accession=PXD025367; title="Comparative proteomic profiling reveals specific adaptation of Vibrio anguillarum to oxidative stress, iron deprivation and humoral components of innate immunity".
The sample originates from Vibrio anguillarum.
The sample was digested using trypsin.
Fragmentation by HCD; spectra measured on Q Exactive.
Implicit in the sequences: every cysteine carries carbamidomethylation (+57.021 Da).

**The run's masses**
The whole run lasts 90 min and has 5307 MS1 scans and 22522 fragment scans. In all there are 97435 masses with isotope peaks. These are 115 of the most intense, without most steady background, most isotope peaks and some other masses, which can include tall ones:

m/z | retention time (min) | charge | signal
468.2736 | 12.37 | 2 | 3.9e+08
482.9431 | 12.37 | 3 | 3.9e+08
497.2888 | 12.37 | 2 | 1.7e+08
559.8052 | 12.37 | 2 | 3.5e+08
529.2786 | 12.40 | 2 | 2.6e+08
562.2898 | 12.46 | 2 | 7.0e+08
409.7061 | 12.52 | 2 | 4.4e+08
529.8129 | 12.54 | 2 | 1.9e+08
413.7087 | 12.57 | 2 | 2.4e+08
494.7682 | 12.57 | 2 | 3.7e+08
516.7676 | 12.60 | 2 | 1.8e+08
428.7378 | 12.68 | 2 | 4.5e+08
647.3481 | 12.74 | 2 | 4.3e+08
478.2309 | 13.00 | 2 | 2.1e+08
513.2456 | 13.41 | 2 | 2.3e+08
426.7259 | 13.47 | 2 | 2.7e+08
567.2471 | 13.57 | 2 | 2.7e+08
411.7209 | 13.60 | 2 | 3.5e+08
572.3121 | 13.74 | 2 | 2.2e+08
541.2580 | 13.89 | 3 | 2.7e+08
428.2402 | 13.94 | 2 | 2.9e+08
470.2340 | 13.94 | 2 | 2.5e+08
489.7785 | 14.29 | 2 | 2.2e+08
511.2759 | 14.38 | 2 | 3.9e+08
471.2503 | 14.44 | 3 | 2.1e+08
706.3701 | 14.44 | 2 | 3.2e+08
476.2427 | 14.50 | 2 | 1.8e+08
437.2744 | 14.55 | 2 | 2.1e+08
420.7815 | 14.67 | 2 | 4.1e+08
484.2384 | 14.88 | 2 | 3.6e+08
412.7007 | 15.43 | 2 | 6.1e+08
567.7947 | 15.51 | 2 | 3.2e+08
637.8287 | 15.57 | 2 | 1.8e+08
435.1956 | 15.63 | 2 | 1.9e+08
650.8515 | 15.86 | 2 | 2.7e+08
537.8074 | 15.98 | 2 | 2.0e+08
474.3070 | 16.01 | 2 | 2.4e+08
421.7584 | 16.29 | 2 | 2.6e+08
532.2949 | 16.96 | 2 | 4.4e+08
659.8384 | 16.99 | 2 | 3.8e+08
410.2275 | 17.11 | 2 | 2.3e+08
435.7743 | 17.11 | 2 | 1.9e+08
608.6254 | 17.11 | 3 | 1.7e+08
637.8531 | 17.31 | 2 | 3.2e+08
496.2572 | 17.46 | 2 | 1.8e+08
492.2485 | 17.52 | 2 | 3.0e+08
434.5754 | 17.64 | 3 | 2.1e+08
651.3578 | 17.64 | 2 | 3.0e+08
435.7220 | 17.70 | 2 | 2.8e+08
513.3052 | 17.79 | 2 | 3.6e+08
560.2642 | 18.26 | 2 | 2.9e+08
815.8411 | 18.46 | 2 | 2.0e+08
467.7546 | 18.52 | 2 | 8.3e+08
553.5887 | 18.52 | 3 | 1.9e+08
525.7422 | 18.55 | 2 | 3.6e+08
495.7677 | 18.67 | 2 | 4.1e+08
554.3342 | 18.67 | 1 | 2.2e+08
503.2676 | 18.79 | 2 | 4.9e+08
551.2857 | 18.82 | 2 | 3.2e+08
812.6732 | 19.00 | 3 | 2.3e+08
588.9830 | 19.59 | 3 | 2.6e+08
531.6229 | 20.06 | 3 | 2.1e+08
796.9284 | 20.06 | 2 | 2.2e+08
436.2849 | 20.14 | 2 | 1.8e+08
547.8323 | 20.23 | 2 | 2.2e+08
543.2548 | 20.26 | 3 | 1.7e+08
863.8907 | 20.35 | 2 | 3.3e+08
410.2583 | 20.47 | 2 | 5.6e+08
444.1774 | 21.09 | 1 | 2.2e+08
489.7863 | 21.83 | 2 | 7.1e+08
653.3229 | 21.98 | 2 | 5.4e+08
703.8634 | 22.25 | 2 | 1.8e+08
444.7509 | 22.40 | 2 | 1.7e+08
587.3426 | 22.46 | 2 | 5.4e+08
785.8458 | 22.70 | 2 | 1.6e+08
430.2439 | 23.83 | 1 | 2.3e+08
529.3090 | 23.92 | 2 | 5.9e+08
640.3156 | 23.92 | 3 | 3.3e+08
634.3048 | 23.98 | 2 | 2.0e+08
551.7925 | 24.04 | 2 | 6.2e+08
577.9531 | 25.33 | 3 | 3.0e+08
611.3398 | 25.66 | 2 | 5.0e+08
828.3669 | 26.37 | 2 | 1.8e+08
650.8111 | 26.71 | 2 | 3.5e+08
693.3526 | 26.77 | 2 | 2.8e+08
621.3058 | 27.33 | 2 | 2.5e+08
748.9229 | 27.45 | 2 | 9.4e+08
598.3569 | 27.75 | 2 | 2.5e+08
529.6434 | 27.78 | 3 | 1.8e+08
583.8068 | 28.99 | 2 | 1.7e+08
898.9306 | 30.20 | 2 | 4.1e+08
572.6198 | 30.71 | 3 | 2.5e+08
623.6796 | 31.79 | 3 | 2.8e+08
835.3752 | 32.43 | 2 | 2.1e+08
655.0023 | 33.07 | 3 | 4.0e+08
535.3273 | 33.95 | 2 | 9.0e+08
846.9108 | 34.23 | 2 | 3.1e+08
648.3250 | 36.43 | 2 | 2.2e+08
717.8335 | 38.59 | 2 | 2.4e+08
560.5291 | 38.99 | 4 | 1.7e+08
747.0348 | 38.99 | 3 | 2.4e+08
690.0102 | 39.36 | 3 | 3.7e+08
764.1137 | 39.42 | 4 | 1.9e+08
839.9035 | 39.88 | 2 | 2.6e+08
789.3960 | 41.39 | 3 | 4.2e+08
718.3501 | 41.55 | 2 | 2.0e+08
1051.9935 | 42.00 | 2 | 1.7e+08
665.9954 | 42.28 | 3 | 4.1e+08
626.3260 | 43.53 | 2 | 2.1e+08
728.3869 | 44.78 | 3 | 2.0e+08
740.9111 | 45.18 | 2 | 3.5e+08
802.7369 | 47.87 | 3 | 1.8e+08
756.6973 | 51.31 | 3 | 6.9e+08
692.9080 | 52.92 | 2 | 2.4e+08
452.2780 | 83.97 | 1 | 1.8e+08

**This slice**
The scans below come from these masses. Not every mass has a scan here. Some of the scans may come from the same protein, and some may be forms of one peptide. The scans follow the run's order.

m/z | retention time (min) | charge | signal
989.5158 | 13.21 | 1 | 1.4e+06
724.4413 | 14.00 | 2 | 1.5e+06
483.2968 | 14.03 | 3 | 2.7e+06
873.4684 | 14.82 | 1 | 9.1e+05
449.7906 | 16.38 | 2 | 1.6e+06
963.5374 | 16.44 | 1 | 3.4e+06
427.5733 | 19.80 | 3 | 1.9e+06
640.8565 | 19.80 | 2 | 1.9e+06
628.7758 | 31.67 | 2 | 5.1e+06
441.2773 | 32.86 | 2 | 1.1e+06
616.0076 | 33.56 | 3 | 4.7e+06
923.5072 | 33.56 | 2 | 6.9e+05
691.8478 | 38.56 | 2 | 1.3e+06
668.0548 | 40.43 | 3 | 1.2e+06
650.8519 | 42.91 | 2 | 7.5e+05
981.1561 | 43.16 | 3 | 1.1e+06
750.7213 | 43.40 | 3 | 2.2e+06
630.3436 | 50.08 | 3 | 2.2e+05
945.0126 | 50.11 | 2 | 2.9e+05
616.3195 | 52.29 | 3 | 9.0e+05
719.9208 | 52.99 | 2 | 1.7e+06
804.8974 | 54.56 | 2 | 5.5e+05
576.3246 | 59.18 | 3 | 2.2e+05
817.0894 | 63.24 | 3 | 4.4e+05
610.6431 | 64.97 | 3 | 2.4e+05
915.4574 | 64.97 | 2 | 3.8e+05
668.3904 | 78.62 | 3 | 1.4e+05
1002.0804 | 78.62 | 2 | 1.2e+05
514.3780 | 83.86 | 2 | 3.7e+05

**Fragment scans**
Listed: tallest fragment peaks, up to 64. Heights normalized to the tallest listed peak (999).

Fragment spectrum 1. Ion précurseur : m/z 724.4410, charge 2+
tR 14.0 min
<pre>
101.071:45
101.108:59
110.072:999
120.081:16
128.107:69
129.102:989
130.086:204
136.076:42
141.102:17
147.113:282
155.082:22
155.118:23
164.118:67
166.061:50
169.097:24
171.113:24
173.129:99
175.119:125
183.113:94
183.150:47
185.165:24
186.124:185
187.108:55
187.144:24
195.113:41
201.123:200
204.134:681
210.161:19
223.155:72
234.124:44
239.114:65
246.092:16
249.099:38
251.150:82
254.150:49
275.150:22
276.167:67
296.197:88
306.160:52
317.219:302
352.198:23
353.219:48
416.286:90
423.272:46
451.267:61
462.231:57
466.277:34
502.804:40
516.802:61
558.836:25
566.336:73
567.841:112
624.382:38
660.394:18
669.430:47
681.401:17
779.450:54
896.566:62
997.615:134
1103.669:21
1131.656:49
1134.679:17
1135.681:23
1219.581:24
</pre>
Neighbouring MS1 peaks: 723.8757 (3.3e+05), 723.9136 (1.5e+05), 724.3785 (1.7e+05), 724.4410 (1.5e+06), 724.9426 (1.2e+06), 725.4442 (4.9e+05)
Ranked matches:
1. VTIHTARPGVVIGK: high
Source protein: Small ribosomal subunit protein uS3 (rpsC, A0A191W6J2)
Explained peaks:
110.072 imm H
129.102 y1-H2O
204.134 y2
317.219 y3
147.113 y1
130.086 y1-NH3
201.123 b2
186.124 y2-H2O
997.615 y10
567.841 y11++
173.129 a2
183.113 b2-H2O
416.286 y4
296.197 b3-H2O
251.150 internal IH
566.336 b11++
223.155 internal IH-CO
239.114 internal HT
896.566 y9
451.267 b4
516.802 b10++
101.108 imm K
187.108 y2-NH3
779.450 b7
254.150 internal PGV
1131.656 b11
353.219 internal PGVV
669.430 y7
423.272 a4
624.382 y12++
558.836 y11-H2O++
171.113 internal IG
1135.681 y11 13C
352.198 internal TIH
155.082 internal PG
1103.669 a11
1134.679 y11

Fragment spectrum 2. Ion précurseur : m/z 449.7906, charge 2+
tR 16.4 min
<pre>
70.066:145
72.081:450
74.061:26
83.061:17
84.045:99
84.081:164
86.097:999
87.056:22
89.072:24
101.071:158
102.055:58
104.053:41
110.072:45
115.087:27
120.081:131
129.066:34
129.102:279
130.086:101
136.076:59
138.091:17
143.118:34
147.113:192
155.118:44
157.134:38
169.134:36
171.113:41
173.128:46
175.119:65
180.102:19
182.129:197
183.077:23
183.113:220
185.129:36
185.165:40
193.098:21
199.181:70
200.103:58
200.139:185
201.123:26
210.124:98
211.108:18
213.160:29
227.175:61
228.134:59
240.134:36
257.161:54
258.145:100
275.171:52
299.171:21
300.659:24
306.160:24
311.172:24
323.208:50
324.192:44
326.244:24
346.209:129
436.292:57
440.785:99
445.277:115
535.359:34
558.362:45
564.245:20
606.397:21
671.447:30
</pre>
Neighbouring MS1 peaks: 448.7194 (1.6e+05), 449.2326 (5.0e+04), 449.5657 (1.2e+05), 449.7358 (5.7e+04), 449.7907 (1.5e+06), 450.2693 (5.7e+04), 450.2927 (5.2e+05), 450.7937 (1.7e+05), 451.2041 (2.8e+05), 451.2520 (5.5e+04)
Ranked matches:
1. QVLLVAQK: high
Source protein: Lon protease (lon, A0ABR9Z3B9)
Explained peaks:
86.097 imm L/I
72.081 imm V
129.102 y1-H2O
147.113 y1
200.139 a2
84.081 imm K-NH3
101.071 a1
346.209 y3
445.277 y4
130.086 y1-NH3
258.145 y2-NH3
84.045 imm Q-NH3
440.785 parent-H2O++
210.124 b2-H2O
199.181 internal LL-CO
227.175 internal LL
228.134 b2
200.103 internal AQ
436.292 b4-H2O
257.161 y2-H2O
275.171 y2
323.208 b3-H2O
558.362 y5
324.192 b3-NH3
171.113 internal VA
185.165 internal VL-CO
143.118 internal VA-CO
535.359 b5-H2O
671.447 y6
213.160 internal VL
326.244 internal VLL
299.171 internal VAQ
606.397 b6-H2O
211.108 b2-NH3

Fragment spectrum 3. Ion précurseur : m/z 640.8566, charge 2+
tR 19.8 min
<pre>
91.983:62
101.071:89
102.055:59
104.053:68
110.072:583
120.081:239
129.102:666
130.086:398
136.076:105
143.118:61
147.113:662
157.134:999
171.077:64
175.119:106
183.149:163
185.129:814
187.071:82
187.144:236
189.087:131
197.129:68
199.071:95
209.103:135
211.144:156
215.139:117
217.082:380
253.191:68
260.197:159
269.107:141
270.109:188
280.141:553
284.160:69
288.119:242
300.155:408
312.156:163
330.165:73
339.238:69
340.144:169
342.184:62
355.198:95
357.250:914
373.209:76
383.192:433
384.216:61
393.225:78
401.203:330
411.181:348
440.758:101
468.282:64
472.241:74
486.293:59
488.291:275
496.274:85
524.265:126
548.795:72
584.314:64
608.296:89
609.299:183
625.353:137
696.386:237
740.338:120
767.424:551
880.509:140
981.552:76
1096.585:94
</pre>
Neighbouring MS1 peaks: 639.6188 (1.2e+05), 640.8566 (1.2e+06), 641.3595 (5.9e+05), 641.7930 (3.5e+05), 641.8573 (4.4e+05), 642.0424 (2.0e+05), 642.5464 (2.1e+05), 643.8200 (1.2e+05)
Ranked matches:
1. LADTIAAHMPLK: high
Source protein: Lon protease (lon, A0ABR9Z3B9)
Explained peaks:
157.134 a2
357.250 y3
185.129 b2
129.102 y1-H2O
147.113 y1
110.072 imm H
280.141 internal AAH
767.424 y7
383.192 b4-H2O
300.155 b3
130.086 y1-NH3
217.082 internal DT
411.181 internal AAHM
401.203 b4
488.291 y4
288.119 internal ADT
696.386 y6
187.144 internal TI-CO
270.109 internal ADT-H2O
340.144 internal AHM
183.149 internal PL-CO
312.156 internal DTI-H2O
260.197 y2
211.144 internal PL
269.107 internal HM
880.509 y8
625.353 y5
209.103 internal AH
189.087 internal DT-CO
215.139 internal TI
440.758 y8++
199.071 internal DT-H2O
1096.585 y10
496.274 b5-H2O
187.071 internal AD
393.225 internal IAAH
981.552 y9
373.209 a4
330.165 internal DTI
548.795 y10++
339.238 y3-H2O
104.053 imm M
197.129 internal TI-H2O
584.314 y11++
342.184 internal MPL
384.216 y7++

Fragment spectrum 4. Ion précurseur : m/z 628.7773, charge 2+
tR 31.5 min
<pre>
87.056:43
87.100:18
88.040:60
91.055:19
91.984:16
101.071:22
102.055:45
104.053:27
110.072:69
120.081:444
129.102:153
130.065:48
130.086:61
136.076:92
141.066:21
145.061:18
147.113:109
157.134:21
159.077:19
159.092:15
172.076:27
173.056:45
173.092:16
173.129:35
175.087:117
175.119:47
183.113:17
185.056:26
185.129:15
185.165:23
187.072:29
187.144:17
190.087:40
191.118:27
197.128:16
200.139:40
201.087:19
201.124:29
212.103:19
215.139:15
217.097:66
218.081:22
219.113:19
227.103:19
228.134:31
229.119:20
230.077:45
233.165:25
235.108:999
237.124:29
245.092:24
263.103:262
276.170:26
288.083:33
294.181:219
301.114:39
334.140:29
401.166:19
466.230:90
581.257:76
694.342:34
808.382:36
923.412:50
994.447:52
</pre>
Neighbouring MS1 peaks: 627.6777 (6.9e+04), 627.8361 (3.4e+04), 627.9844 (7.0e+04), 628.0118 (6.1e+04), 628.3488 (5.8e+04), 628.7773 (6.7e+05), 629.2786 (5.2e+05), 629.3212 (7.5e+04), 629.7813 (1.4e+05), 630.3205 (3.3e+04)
Ranked matches:
1. DFADNLDGDFK: high
Source protein: Small ribosomal subunit protein uS3 (rpsC, A0A191W6J2)
Explained peaks:
235.108 a2
120.081 imm F
263.103 b2
294.181 y2
129.102 y1-H2O
147.113 y1
466.230 y4
581.257 y5
130.086 y1-NH3
88.040 a1
994.447 y9
923.412 y8
230.077 internal DN
173.056 internal DG
87.056 imm N
200.139 internal NL-CO
301.114 internal ADN
808.382 y7
694.342 y6
288.083 internal DGD
228.134 internal NL
201.124 internal LD-CO
187.072 internal AD
334.140 b3
191.118 internal FA-CO
276.170 y2-H2O
245.092 b2-H2O
229.119 internal LD
159.077 internal AD-CO
219.113 internal FA
401.166 internal LDGD
145.061 internal DG-CO

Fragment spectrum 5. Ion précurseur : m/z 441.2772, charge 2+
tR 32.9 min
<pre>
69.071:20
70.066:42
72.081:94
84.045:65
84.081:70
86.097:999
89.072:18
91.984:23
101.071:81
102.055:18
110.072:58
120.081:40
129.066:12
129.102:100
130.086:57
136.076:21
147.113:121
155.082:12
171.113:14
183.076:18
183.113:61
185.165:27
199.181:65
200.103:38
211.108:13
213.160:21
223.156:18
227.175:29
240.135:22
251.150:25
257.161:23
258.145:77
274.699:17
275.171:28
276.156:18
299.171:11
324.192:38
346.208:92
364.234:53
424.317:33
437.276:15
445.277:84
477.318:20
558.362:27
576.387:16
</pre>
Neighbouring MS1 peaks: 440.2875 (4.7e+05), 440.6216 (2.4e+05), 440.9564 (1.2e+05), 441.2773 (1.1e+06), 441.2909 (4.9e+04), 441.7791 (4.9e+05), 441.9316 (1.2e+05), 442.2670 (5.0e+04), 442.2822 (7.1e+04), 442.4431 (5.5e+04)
Against scan 2, this peptide measures about 17.03 Da lighter. The peaks in common include scan 2's y1, y2, y3, y4 and y5. Moved by the same mass: scan 2's b2 to 211.108.
Ranked matches:
1. (-17.03)-QVLLVAQK: high
Source protein: Lon protease (lon, A0ABR9Z3B9)
Explained peaks:
86.097 imm L/I
147.113 y1
129.102 y1-H2O
72.081 imm V
346.208 y3
445.277 y4
101.071 imm Q
258.145 y2-NH3
84.081 imm K-NH3
199.181 internal LL-CO
84.045 a1
183.113 a2
130.086 y1-NH3
324.192 b3
200.103 internal AQ
227.175 internal LL
275.171 y2
185.165 internal VL-CO
558.362 y5
257.161 y2-H2O
213.160 internal VL
437.276 b4
171.113 internal VA
211.108 b2
299.171 internal VAQ

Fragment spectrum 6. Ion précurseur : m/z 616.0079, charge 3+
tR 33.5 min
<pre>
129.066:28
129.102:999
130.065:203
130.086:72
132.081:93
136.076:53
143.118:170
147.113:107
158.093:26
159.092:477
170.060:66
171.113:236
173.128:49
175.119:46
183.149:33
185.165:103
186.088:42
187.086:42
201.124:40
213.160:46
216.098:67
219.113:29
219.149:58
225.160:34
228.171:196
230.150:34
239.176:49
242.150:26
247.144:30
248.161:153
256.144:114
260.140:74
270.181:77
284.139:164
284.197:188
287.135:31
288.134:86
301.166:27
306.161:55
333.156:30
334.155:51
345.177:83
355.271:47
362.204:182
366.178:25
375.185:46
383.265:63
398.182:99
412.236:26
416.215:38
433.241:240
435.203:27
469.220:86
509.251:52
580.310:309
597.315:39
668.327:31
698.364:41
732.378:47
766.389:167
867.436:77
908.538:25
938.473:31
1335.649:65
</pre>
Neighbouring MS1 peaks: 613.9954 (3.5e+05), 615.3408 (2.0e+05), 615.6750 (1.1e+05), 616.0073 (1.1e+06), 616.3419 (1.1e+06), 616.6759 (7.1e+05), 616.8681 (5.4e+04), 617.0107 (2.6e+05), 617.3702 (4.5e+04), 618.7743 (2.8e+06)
Ranked matches:
1. LGIVKPWNATWFANTK: high
Source protein: Small ribosomal subunit protein uS3 (rpsC, A0A191W6J2)
Explained peaks:
129.102 y1-H2O
159.092 imm W
580.310 y5
433.241 y4
171.113 b2
228.171 internal VK
284.197 b3
362.204 y3
143.118 a2
766.389 y6
284.139 internal PW
248.161 y2
256.144 internal PW-CO
147.113 y1
185.165 internal IV-CO
398.182 internal PWN
469.220 internal PWNA
288.134 internal TW
345.177 y3-NH3
867.436 y7
270.181 internal GIV
260.140 internal TW-CO
130.086 y1-NH3
216.098 internal NT
1335.649 y11
383.265 b4
306.161 internal WF-CO
334.155 internal WF
732.378 y12++
355.271 a4
213.160 internal IV
375.185 y6-NH3++
186.088 internal NA
416.215 y4-NH3
230.150 y2-H2O
938.473 y8
287.135 internal NAT
668.327 y11++
333.156 internal FAN
219.113 internal FA
435.203 internal TWF
412.236 internal KPW
158.093 internal NA-CO
908.538 b8

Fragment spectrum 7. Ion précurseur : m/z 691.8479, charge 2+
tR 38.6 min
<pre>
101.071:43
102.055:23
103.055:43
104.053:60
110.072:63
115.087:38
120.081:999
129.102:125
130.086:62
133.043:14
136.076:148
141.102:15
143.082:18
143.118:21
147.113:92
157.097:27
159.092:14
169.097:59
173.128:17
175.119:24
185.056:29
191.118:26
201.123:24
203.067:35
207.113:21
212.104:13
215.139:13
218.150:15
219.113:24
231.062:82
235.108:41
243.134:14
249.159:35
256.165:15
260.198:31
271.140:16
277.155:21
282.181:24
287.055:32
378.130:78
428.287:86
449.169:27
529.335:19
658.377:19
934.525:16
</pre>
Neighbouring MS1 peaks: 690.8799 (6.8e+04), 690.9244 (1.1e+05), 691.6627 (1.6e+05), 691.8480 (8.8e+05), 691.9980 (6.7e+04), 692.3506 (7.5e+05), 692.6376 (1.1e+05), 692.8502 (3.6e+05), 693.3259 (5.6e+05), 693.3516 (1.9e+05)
Ranked matches:
1. DDFAYLETPALK: high
Source protein: Outer membrane protein assembly factor BamC (bamC, A0ABD4QQV3)
Explained peaks:
120.081 imm F
136.076 imm Y
129.102 y1-H2O
147.113 y1
428.287 y4
231.062 b2
378.130 b3
130.086 y1-NH3
169.097 internal PA
235.108 internal AY
203.067 a2
249.159 internal YL-CO
260.198 y2
449.169 b4
191.118 internal FA-CO
219.113 internal FA
282.181 internal PAL
102.055 imm E
277.155 internal YL
207.113 internal AY-CO
529.335 y5
658.377 y6
934.525 y8
141.102 internal PA-CO
243.134 internal LE
215.139 internal LE-CO

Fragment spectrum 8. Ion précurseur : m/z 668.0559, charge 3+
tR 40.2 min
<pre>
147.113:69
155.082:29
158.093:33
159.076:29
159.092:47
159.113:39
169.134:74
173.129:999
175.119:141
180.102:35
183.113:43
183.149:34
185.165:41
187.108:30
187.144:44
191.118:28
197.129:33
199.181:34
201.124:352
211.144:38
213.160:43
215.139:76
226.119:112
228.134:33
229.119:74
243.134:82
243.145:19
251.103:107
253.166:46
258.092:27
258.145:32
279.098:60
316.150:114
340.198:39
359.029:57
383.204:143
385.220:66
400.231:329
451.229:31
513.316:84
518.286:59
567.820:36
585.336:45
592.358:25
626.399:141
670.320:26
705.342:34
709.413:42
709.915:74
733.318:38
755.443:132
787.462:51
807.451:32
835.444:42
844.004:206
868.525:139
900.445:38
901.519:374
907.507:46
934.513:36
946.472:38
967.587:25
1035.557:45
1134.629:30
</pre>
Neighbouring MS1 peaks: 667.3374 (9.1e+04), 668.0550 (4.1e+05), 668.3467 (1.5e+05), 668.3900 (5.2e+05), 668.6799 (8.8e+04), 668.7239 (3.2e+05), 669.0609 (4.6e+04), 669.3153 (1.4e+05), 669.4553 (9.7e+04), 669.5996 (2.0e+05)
Ranked matches:
1. TVDIRPPQQVLELIPGAR: high
Source protein: Outer membrane protein assembly factor BamC (bamC, A0ABD4QQV3)
Explained peaks:
173.129 a2
901.519 y16++
201.124 b2
400.231 y4
844.004 y15++
383.204 y4-NH3
175.119 y1
626.399 y6
868.525 y8
755.443 y7
316.150 b3
226.119 internal PQ
513.316 y5
243.134 internal LE
215.139 internal LE-CO
229.119 internal DI
385.220 internal DIR
518.286 b9++
787.462 y14++
907.507 b8
1035.557 b9
585.336 b5
183.113 b2-H2O
213.160 internal VL
709.413 y13++
185.165 internal VL-CO
211.144 internal IP
567.820 b10++
183.149 internal IP-CO
228.134 internal QV
158.093 y1-NH3
451.229 internal PPQQ
1134.629 b10
155.082 internal PG
967.587 y9

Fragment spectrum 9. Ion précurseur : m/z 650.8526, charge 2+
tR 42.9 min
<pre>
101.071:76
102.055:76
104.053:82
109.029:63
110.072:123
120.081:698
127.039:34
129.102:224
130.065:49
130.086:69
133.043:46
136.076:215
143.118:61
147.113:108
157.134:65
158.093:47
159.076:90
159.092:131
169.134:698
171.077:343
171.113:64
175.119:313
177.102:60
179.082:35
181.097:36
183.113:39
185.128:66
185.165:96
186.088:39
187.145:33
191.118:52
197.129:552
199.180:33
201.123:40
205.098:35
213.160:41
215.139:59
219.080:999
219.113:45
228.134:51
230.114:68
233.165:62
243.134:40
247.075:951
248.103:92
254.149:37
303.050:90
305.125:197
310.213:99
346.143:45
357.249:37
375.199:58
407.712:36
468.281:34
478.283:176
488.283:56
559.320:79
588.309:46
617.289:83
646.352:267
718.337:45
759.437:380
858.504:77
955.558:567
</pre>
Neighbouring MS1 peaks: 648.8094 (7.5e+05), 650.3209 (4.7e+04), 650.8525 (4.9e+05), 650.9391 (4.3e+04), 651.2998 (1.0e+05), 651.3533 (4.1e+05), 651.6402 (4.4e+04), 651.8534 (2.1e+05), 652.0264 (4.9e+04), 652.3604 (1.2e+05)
Ranked matches:
1. DMVPVLSAIAER: high
Source protein: Outer membrane protein assembly factor BamC (bamC, A0ABD4QQV3)
Explained peaks:
219.080 a2
247.075 b2
169.134 internal VP-CO
955.558 y9
197.129 internal VP
759.437 y7
175.119 y1
646.352 y6
478.283 y9++
310.213 internal PVL
185.165 internal VL-CO
159.076 internal SA
104.053 imm M
559.320 y5
858.504 y8
102.055 imm E
185.128 internal AI
157.134 internal AI-CO
375.199 y3
488.283 y4
158.093 y1-NH3
346.143 b3
213.160 internal VL
201.123 internal LS
183.113 internal LS-H2O
468.281 internal PVLSA

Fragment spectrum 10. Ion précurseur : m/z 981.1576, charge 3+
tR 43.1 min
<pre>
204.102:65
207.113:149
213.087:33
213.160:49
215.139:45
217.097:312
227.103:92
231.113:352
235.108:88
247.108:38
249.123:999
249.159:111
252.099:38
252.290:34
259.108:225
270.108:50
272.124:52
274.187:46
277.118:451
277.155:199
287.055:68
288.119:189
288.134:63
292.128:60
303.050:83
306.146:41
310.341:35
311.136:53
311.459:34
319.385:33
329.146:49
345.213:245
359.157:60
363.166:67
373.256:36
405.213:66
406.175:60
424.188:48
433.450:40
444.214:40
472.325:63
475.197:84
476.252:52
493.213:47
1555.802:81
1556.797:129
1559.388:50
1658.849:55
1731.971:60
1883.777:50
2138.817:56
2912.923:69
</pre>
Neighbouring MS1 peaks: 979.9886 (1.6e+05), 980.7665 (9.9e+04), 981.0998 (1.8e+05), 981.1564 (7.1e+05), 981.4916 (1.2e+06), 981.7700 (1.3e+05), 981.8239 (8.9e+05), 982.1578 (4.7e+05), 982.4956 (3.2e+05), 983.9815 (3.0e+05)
Ranked matches:
1. EFFSAEAQYLVTPELDDKEQEVVVR: fairly high
Source protein: Lon protease (lon, A0ABR9Z3B9)
Explained peaks:
249.123 a2
277.118 b2
259.108 b2-H2O
288.119 internal SAE
1556.797 y13 13C
1555.802 y13
363.166 internal AQY
405.213 internal QYL
288.134 internal FSA-H2O
472.325 y4
359.157 internal DDK
406.175 b3-H2O
311.136 internal EAQ-H2O
476.252 internal AQYL
272.124 internal AEA
270.108 internal SAE-H2O
329.146 internal EAQ
424.188 b3
493.213 b4-H2O
274.187 y2
306.146 internal FSA
373.256 y3

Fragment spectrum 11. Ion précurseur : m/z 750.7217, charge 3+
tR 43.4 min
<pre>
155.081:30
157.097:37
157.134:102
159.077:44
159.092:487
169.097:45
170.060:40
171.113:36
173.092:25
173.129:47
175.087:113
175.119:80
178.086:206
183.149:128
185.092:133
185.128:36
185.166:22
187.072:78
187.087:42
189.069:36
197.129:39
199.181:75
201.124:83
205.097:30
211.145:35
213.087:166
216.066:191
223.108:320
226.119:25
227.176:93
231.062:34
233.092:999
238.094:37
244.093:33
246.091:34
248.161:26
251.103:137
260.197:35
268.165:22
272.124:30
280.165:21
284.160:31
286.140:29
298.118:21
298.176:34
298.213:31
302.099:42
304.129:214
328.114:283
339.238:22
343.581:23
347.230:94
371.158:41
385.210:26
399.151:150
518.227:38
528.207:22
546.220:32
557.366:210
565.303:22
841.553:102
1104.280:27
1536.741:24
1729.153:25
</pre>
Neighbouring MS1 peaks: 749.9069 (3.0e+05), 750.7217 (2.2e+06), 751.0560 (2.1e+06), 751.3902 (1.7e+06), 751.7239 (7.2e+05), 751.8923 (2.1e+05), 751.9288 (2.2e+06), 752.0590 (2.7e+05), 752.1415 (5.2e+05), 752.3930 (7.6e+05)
Ranked matches:
1. YSAPDDAFWQDIGVKPISLK: fairly high
Source protein: Outer membrane protein assembly factor BamC (bamC, A0ABD4QQV3)
Explained peaks:
233.092 b2-H2O
159.092 imm W
223.108 a2
328.114 internal PDD
304.129 b3-H2O
557.366 y5
213.087 internal PD
399.151 internal APDD
251.103 b2
185.092 internal PD-CO
183.149 internal PI-CO
841.553 y8
347.230 y3
201.124 internal IS
187.072 internal DA
173.129 internal IS-CO
169.097 internal AP
159.077 internal SA
302.099 internal DDA
371.158 internal SAPD
157.097 internal GV
171.113 internal IG
211.145 internal PI
260.197 y2
298.176 internal PIS
231.062 internal DD
244.093 internal QD
546.220 internal PDDAF
286.140 internal DIG
385.210 internal DIGV
339.238 internal KPI
280.165 internal PIS-H2O

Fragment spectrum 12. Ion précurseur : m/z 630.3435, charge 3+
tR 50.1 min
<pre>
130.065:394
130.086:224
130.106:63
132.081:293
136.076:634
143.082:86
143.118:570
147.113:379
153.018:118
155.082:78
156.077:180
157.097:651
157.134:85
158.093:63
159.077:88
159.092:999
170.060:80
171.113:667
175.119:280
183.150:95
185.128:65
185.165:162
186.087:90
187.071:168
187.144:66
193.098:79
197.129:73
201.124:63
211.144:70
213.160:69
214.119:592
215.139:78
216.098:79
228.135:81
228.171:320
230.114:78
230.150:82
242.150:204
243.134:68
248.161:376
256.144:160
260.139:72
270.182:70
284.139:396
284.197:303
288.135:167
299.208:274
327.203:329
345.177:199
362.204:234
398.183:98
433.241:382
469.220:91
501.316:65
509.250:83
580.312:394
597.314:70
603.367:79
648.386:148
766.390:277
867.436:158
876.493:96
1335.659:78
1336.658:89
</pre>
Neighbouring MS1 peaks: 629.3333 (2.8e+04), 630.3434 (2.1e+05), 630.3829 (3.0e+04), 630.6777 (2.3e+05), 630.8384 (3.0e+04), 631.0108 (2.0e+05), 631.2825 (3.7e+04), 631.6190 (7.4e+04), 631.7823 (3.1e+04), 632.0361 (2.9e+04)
Against scan 6, this peptide measures about 43.01 Da heavier. Recurring here: scan 6's y1, y2, y3, y4, y5, y6, y7 and y11. Shifted by that mass: that scan's b2 to 214.119, b3 to 327.203.
Ranked matches:
1. (+43.01)-LGIVKPWNATWFANTK: fairly high
Source protein: Small ribosomal subunit protein uS3 (rpsC, A0A191W6J2)
Explained peaks:
159.092 imm W
171.113 internal GI
157.097 b1
214.119 b2
143.118 internal GI-CO
284.139 internal PW
580.312 y5
433.241 y4
147.113 y1
248.161 y2
327.203 b3
228.171 internal VK
766.390 y6
299.208 a3
362.204 y3
130.086 y1-NH3
345.177 y3-NH3
288.135 internal TW
185.165 internal IV-CO
256.144 internal PW-CO
867.436 y7
398.183 internal PWN
469.220 internal PWNA
186.087 internal NA
1336.658 y11 13C
230.150 y2-H2O
216.098 internal NT
1335.659 y11
260.139 internal TW-CO
270.182 internal GIV
213.160 internal IV
158.093 internal NA-CO

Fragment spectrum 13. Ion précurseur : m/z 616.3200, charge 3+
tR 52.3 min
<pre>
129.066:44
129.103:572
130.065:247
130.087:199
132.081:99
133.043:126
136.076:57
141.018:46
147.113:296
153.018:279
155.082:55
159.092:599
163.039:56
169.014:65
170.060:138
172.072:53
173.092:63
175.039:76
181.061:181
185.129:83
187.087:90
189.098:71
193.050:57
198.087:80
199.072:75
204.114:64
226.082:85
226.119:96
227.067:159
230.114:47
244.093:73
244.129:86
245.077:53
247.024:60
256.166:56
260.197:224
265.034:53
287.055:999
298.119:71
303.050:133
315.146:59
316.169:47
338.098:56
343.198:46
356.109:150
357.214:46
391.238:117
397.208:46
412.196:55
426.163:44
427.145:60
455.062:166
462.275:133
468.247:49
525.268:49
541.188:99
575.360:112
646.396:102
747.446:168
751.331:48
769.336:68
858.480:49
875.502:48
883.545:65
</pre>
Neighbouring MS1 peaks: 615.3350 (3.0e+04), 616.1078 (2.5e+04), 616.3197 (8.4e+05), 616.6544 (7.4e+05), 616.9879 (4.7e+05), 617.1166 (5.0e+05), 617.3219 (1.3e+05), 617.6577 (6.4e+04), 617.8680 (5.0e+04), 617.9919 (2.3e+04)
Ranked matches:
1. QDEADKVWQTALAMLK: high
Source protein: Outer membrane protein assembly factor BamC (bamC, A0ABD4QQV3)
Explained peaks:
159.092 imm W
129.103 y1-H2O
147.113 y1
260.197 y2
130.087 y1-NH3
747.446 y7
227.067 b2-NH3
356.109 b3-NH3
462.275 y4
391.238 y3
575.360 y5
646.396 y6
541.188 b5-H2O
226.082 b2-H2O
244.093 b2
769.336 b7-NH3
427.145 b4-NH3
256.166 internal ALA
858.480 y8-NH3
875.502 y8
316.169 internal LAM
357.214 internal TALA
343.198 internal DKV
426.163 b4-H2O

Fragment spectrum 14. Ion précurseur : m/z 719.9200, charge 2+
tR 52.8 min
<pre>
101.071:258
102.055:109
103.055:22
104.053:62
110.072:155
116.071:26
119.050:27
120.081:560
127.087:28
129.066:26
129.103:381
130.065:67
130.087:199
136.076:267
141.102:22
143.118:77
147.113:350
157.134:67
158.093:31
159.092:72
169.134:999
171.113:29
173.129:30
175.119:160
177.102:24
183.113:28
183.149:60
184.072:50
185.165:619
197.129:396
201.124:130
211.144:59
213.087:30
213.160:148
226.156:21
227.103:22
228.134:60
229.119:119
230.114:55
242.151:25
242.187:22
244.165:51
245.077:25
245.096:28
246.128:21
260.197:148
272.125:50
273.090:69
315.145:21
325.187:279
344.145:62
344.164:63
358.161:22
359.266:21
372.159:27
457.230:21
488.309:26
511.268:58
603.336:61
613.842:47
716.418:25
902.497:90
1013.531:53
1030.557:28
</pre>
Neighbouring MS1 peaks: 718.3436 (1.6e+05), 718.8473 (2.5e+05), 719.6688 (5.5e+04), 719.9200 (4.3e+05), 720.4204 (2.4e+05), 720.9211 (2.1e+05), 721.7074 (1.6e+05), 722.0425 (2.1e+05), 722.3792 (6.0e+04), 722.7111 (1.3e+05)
Ranked matches:
1. VIPVQWIDEVLK: high
Source protein: Lon protease (lon, A0ABR9Z3B9)
Explained peaks:
185.165 a2
129.103 y1-H2O
147.113 y1
325.187 internal PVQ
101.071 imm Q
130.087 y1-NH3
213.160 b2
260.197 y2
102.055 imm E
902.497 y7
159.092 imm W
344.145 internal DEV
603.336 y5
511.268 internal PVQW
1013.531 y8-NH3
613.842 y10++
1030.557 y8
488.309 y4
716.418 y6
358.161 internal IDE
242.187 y2-H2O
359.266 y3
457.230 internal IDEV

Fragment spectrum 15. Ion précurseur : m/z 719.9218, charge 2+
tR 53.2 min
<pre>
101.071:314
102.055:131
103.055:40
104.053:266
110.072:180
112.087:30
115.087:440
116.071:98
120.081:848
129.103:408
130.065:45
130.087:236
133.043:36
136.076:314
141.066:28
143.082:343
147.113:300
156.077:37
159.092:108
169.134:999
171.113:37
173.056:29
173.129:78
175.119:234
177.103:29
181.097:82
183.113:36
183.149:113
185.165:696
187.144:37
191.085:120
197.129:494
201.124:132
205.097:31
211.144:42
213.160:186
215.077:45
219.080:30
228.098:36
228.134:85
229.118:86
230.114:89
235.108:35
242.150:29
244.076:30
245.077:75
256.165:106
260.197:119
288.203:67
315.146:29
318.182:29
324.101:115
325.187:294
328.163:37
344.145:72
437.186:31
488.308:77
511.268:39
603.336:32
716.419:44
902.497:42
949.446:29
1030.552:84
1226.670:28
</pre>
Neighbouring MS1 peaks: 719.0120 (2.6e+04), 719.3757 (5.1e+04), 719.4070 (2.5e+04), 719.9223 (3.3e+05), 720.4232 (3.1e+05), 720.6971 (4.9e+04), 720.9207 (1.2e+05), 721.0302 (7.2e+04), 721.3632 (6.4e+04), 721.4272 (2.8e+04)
Same precursor as scan 14 and at about the same time. Recurring here: scan 14's b2, y1, y2, y4, y5, y6, y7 and y8.
Ranked matches:
1. VIPVQWIDEVLK: high
Source protein: Lon protease (lon, A0ABR9Z3B9)
Explained peaks:
185.165 a2
129.103 y1-H2O
101.071 imm Q
147.113 y1
325.187 internal PVQ
130.087 y1-NH3
213.160 b2
102.055 imm E
260.197 y2
159.092 imm W
1030.552 y8
488.308 y4
344.145 internal DEV
716.419 y6
902.497 y7
511.268 internal PVQW
603.336 y5
1226.670 y10

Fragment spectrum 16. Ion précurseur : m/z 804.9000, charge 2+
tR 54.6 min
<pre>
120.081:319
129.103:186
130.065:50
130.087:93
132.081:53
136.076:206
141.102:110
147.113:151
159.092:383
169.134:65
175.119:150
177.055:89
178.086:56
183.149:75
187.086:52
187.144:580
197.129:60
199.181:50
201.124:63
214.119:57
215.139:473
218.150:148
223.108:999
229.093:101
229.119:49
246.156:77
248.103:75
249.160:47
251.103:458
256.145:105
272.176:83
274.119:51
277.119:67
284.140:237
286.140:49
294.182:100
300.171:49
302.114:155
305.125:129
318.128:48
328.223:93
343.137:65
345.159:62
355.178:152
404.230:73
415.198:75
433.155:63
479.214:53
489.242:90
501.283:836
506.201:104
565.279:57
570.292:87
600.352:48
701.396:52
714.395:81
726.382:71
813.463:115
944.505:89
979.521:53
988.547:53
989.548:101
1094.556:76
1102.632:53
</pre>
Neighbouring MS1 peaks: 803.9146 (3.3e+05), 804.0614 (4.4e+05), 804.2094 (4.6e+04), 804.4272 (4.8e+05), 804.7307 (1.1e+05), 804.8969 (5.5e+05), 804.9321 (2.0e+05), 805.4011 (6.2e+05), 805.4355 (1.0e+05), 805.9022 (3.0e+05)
Ranked matches:
1. SYIDWMVNVPWAK: high
Source protein: Lon protease (lon, A0ABR9Z3B9)
Explained peaks:
223.108 a2
501.283 y4
251.103 b2
159.092 imm W
284.140 internal PW
136.076 imm Y
129.103 y1-H2O
302.114 internal DW
355.178 internal PWA
147.113 y1
218.150 y2
813.463 y7
256.145 internal PW-CO
130.087 y1-NH3
944.505 y8
714.395 y6
415.198 internal IDW
404.230 y3
169.134 internal VP-CO
433.155 internal DWM
201.124 y2-NH3
345.159 internal MVN
197.129 internal VP
214.119 internal VN
479.214 b4
274.119 internal DW-CO
229.119 internal ID
318.128 internal WM
600.352 y5

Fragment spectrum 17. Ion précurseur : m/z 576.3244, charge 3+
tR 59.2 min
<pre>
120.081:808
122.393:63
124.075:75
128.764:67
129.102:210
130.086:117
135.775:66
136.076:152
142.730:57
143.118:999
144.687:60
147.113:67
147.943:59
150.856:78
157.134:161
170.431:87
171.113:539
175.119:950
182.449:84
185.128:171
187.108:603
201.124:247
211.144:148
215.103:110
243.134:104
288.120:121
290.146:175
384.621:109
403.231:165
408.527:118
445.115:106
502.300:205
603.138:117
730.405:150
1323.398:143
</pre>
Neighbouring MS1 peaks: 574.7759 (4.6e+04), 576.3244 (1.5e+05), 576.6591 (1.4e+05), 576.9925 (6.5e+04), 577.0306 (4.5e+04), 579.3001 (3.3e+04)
Ranked matches:
1. AVATDIIALEEVVLDR: fairly high
Source protein: Serine protease (ERJ77_11655, A0AAW4BHT7)
Explained peaks:
143.118 a2
175.119 y1
171.113 b2
502.300 y4
290.146 y2
185.128 internal IA
403.231 y3
157.134 internal IA-CO
730.405 y6
288.120 internal ATD
243.134 internal LE

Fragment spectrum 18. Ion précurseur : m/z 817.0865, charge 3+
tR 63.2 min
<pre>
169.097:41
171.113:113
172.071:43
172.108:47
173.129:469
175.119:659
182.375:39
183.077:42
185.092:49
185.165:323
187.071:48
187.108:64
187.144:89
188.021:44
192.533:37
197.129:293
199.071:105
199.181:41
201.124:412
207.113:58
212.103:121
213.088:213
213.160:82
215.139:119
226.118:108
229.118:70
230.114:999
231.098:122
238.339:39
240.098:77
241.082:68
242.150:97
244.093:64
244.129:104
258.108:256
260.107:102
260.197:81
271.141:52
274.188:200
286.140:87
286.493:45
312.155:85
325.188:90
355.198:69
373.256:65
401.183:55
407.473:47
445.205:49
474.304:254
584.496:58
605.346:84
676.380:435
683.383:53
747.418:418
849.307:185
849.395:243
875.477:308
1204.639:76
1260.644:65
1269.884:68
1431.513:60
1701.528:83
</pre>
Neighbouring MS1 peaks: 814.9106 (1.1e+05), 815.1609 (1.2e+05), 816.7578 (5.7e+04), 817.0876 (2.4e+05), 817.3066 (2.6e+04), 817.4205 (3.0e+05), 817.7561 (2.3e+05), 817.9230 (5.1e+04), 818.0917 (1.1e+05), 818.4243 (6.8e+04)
Ranked matches:
1. LTQTGSLGEVMQESIQAAMTVVR: fairly high
Source protein: Lon protease (lon, A0ABR9Z3B9)
Explained peaks:
175.119 y1
676.380 y6
747.418 y7
875.477 y8
197.129 b2-H2O
474.304 y4
274.188 y2
215.139 b2
325.188 b3-H2O
187.144 a2
286.140 internal GEV
605.346 y5
1204.639 y11
373.256 y3
271.141 internal QAA

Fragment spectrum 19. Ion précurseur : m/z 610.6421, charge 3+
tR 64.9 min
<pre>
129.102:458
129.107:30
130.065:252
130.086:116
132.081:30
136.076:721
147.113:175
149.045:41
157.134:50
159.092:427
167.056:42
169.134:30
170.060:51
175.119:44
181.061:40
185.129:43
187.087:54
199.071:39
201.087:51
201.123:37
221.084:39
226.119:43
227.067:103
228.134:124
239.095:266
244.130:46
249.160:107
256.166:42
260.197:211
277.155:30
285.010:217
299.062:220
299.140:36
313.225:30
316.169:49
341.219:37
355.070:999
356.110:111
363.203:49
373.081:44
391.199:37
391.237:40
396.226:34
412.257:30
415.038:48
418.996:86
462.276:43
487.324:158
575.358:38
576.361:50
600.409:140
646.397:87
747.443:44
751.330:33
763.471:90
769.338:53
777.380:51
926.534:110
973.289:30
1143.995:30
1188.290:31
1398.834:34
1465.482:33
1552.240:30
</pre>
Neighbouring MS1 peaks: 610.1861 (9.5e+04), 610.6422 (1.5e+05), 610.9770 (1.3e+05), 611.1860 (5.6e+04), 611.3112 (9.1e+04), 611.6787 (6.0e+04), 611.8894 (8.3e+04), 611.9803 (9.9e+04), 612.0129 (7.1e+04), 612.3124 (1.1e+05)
Against scan 13, this peptide measures about 17.03 Da lighter. Shared peaks include that scan's y1, y2, y3, y4, y5, y6 and y7. Moved by the same mass: scan 13's b2 to 227.067.
Ranked matches:
1. (-17.03)-QDEADKVWQTALAMLK: high
Source protein: Outer membrane protein assembly factor BamC (bamC, A0ABD4QQV3)
Explained peaks:
129.102 y1-H2O
159.092 imm W
260.197 y2
147.113 y1
130.086 y1-NH3
356.110 b3
227.067 b2
646.397 y6
769.338 b7
316.169 internal LAM
747.443 y7
462.276 y4
256.166 internal ALA
391.237 y3
199.071 a2
575.358 y5
751.330 b7-H2O

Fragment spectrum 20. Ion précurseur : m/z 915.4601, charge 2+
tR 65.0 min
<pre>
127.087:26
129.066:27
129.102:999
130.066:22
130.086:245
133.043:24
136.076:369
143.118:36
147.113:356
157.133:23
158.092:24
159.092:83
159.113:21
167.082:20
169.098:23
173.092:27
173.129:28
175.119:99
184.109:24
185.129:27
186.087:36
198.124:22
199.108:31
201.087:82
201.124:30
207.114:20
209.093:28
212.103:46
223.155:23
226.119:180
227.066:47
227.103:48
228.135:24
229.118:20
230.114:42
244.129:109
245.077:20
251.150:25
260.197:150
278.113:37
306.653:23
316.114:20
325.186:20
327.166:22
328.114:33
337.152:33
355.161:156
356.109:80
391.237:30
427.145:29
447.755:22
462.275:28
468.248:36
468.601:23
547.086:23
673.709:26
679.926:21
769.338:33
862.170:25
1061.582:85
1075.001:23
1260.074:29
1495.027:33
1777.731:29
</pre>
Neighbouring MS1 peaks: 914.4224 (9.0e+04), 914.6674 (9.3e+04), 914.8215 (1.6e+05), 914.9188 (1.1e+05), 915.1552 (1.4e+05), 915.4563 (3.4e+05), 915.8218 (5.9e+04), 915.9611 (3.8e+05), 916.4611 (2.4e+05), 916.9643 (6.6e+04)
The same neutral mass as scan 19, at another charge and at about the same time. Recurring here: that scan's b2, b3, b7, y1, y2, y3 and y4.
Ranked matches:
1. (-17.03)-QDEADKVWQTALAMLK: high
Source protein: Outer membrane protein assembly factor BamC (bamC, A0ABD4QQV3)
Explained peaks:
129.102 y1-H2O
147.113 y1
130.086 y1-NH3
260.197 y2
1061.582 y9
159.092 imm W
356.109 b3
227.066 b2
328.114 a3
769.338 b7
391.237 y3
427.145 b4
462.275 y4
316.114 internal DEA

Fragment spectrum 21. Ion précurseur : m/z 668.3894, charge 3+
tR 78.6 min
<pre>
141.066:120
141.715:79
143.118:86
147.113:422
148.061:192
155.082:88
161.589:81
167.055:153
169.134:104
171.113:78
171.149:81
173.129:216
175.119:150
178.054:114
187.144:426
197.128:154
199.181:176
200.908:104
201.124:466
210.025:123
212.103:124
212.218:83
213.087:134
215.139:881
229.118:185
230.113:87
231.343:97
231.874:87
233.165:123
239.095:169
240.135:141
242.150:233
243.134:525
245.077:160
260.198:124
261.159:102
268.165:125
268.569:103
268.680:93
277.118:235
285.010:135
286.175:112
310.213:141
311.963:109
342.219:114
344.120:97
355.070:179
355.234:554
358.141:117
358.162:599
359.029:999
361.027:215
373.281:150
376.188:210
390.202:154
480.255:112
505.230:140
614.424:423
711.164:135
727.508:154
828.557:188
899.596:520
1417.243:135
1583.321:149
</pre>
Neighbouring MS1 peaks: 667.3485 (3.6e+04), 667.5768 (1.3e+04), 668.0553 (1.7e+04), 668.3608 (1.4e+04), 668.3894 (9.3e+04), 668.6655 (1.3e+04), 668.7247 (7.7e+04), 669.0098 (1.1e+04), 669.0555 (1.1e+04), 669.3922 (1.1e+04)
Ranked matches:
1. IEDLFEVGTVATILQLLK at M+1: high
Source protein: Lon protease (lon, A0ABR9Z3B9)
Explained peaks:
215.139 a2
358.162 b3
355.234 internal ILQ
243.134 b2
899.596 y8
187.144 y3++
614.424 y5
147.113 y1
376.188 internal DLF
828.557 y7
390.202 internal LFE
727.508 y6
373.281 y3
505.230 internal EDLF
268.165 internal ATI-H2O
260.198 y2
286.175 internal ATI

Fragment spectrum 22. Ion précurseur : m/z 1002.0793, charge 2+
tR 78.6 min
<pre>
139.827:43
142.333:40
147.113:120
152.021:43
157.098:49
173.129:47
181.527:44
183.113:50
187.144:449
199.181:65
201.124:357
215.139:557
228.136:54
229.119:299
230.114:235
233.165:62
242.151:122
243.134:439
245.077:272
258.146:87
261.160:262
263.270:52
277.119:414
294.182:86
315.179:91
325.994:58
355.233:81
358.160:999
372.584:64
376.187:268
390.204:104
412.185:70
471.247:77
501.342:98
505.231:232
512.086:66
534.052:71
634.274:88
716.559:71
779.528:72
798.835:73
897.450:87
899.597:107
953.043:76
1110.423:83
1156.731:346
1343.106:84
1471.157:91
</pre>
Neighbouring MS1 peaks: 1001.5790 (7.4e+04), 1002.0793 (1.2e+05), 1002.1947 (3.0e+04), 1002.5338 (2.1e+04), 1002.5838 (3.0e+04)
Ranked matches:
1. IEDLFEVGTVATILQLLK at M+1: medium
Source protein: Lon protease (lon, A0ABR9Z3B9), if the peptide is right
Explained peaks:
358.160 b3
215.139 a2
243.134 b2
1156.731 y11
376.187 internal DLF
505.231 internal EDLF
147.113 y1
899.597 y8
390.204 internal LFE
501.342 y4
258.146 internal VGT
355.233 internal ILQ
471.247 b4

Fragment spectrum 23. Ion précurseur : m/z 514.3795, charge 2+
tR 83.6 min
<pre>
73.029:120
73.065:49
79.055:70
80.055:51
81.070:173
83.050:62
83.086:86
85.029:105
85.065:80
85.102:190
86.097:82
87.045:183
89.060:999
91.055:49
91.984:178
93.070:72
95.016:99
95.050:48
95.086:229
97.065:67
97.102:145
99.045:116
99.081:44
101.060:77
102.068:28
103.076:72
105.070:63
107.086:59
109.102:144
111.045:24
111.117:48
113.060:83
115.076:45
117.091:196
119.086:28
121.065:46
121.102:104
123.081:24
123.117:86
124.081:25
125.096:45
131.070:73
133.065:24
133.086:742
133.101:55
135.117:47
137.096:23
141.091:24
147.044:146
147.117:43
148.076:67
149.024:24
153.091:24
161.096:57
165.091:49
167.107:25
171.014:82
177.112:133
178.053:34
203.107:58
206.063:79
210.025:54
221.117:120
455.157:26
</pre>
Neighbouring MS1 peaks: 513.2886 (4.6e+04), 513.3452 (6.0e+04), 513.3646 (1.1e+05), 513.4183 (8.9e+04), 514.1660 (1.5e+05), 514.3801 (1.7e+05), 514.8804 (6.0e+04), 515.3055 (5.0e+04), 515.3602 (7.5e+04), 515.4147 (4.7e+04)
Ranked matches: unassigned

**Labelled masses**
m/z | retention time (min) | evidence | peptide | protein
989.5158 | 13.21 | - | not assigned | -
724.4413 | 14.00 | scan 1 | VTIHTARPGVVIGK | rpsC
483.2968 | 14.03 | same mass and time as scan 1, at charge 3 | VTIHTARPGVVIGK | rpsC
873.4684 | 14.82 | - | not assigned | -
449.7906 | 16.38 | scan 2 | QVLLVAQK | lon
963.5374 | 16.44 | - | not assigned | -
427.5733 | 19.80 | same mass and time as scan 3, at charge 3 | LADTIAAHMPLK | lon
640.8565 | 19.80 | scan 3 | LADTIAAHMPLK | lon
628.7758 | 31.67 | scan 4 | DFADNLDGDFK | rpsC
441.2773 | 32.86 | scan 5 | (-17.03)-QVLLVAQK | lon
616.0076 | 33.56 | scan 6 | LGIVKPWNATWFANTK | rpsC
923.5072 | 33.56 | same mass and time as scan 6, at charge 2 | LGIVKPWNATWFANTK | rpsC
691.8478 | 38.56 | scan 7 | DDFAYLETPALK | bamC
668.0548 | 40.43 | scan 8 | TVDIRPPQQVLELIPGAR | bamC
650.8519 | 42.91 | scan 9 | DMVPVLSAIAER | bamC
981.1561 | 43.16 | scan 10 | EFFSAEAQYLVTPELDDKEQEVVVR | lon
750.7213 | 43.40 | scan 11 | YSAPDDAFWQDIGVKPISLK | bamC
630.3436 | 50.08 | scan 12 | (+43.01)-LGIVKPWNATWFANTK | rpsC
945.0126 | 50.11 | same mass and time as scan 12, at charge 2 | (+43.01)-LGIVKPWNATWFANTK | rpsC
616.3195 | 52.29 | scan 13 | QDEADKVWQTALAMLK | bamC
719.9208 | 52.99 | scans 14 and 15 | VIPVQWIDEVLK | lon
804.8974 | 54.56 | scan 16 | SYIDWMVNVPWAK | lon
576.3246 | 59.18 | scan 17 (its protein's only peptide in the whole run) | AVATDIIALEEVVLDR | Serine protease (A0AAW4BHT7) (rests on one peptide)
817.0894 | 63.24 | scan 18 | LTQTGSLGEVMQESIQAAMTVVR | lon
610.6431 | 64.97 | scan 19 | (-17.03)-QDEADKVWQTALAMLK | bamC
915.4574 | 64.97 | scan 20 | (-17.03)-QDEADKVWQTALAMLK | bamC
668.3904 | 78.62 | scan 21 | IEDLFEVGTVATILQLLK at M+1 | lon
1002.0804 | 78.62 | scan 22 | IEDLFEVGTVATILQLLK at M+1 (uncertain) | lon, if the peptide is right
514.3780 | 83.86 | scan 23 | not assigned | -

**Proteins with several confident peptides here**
- Scans 1, 4, 6 and 12: 3 peptides of Small ribosomal subunit protein uS3 (rpsC, A0A191W6J2). These scans cover residues 12-38 and 66-79 of its 232 residues.
- Scans 2, 3, 5, 10, 14, 15, 16, 18 and 21: 7 peptides of Lon protease (lon, A0ABR9Z3B9). These scans cover residues 49-56, 65-82, 107-131, 164-175, 292-304, 623-645 and 756-767 of its 783 residues. Scan 22 may belong here too.
- Scans 7, 8, 9, 11, 13, 19 and 20: 5 peptides of Outer membrane protein assembly factor BamC (bamC, A0ABD4QQV3). These scans cover residues 32-43, 73-90, 105-120, 274-293 and 327-338 of its 339 residues.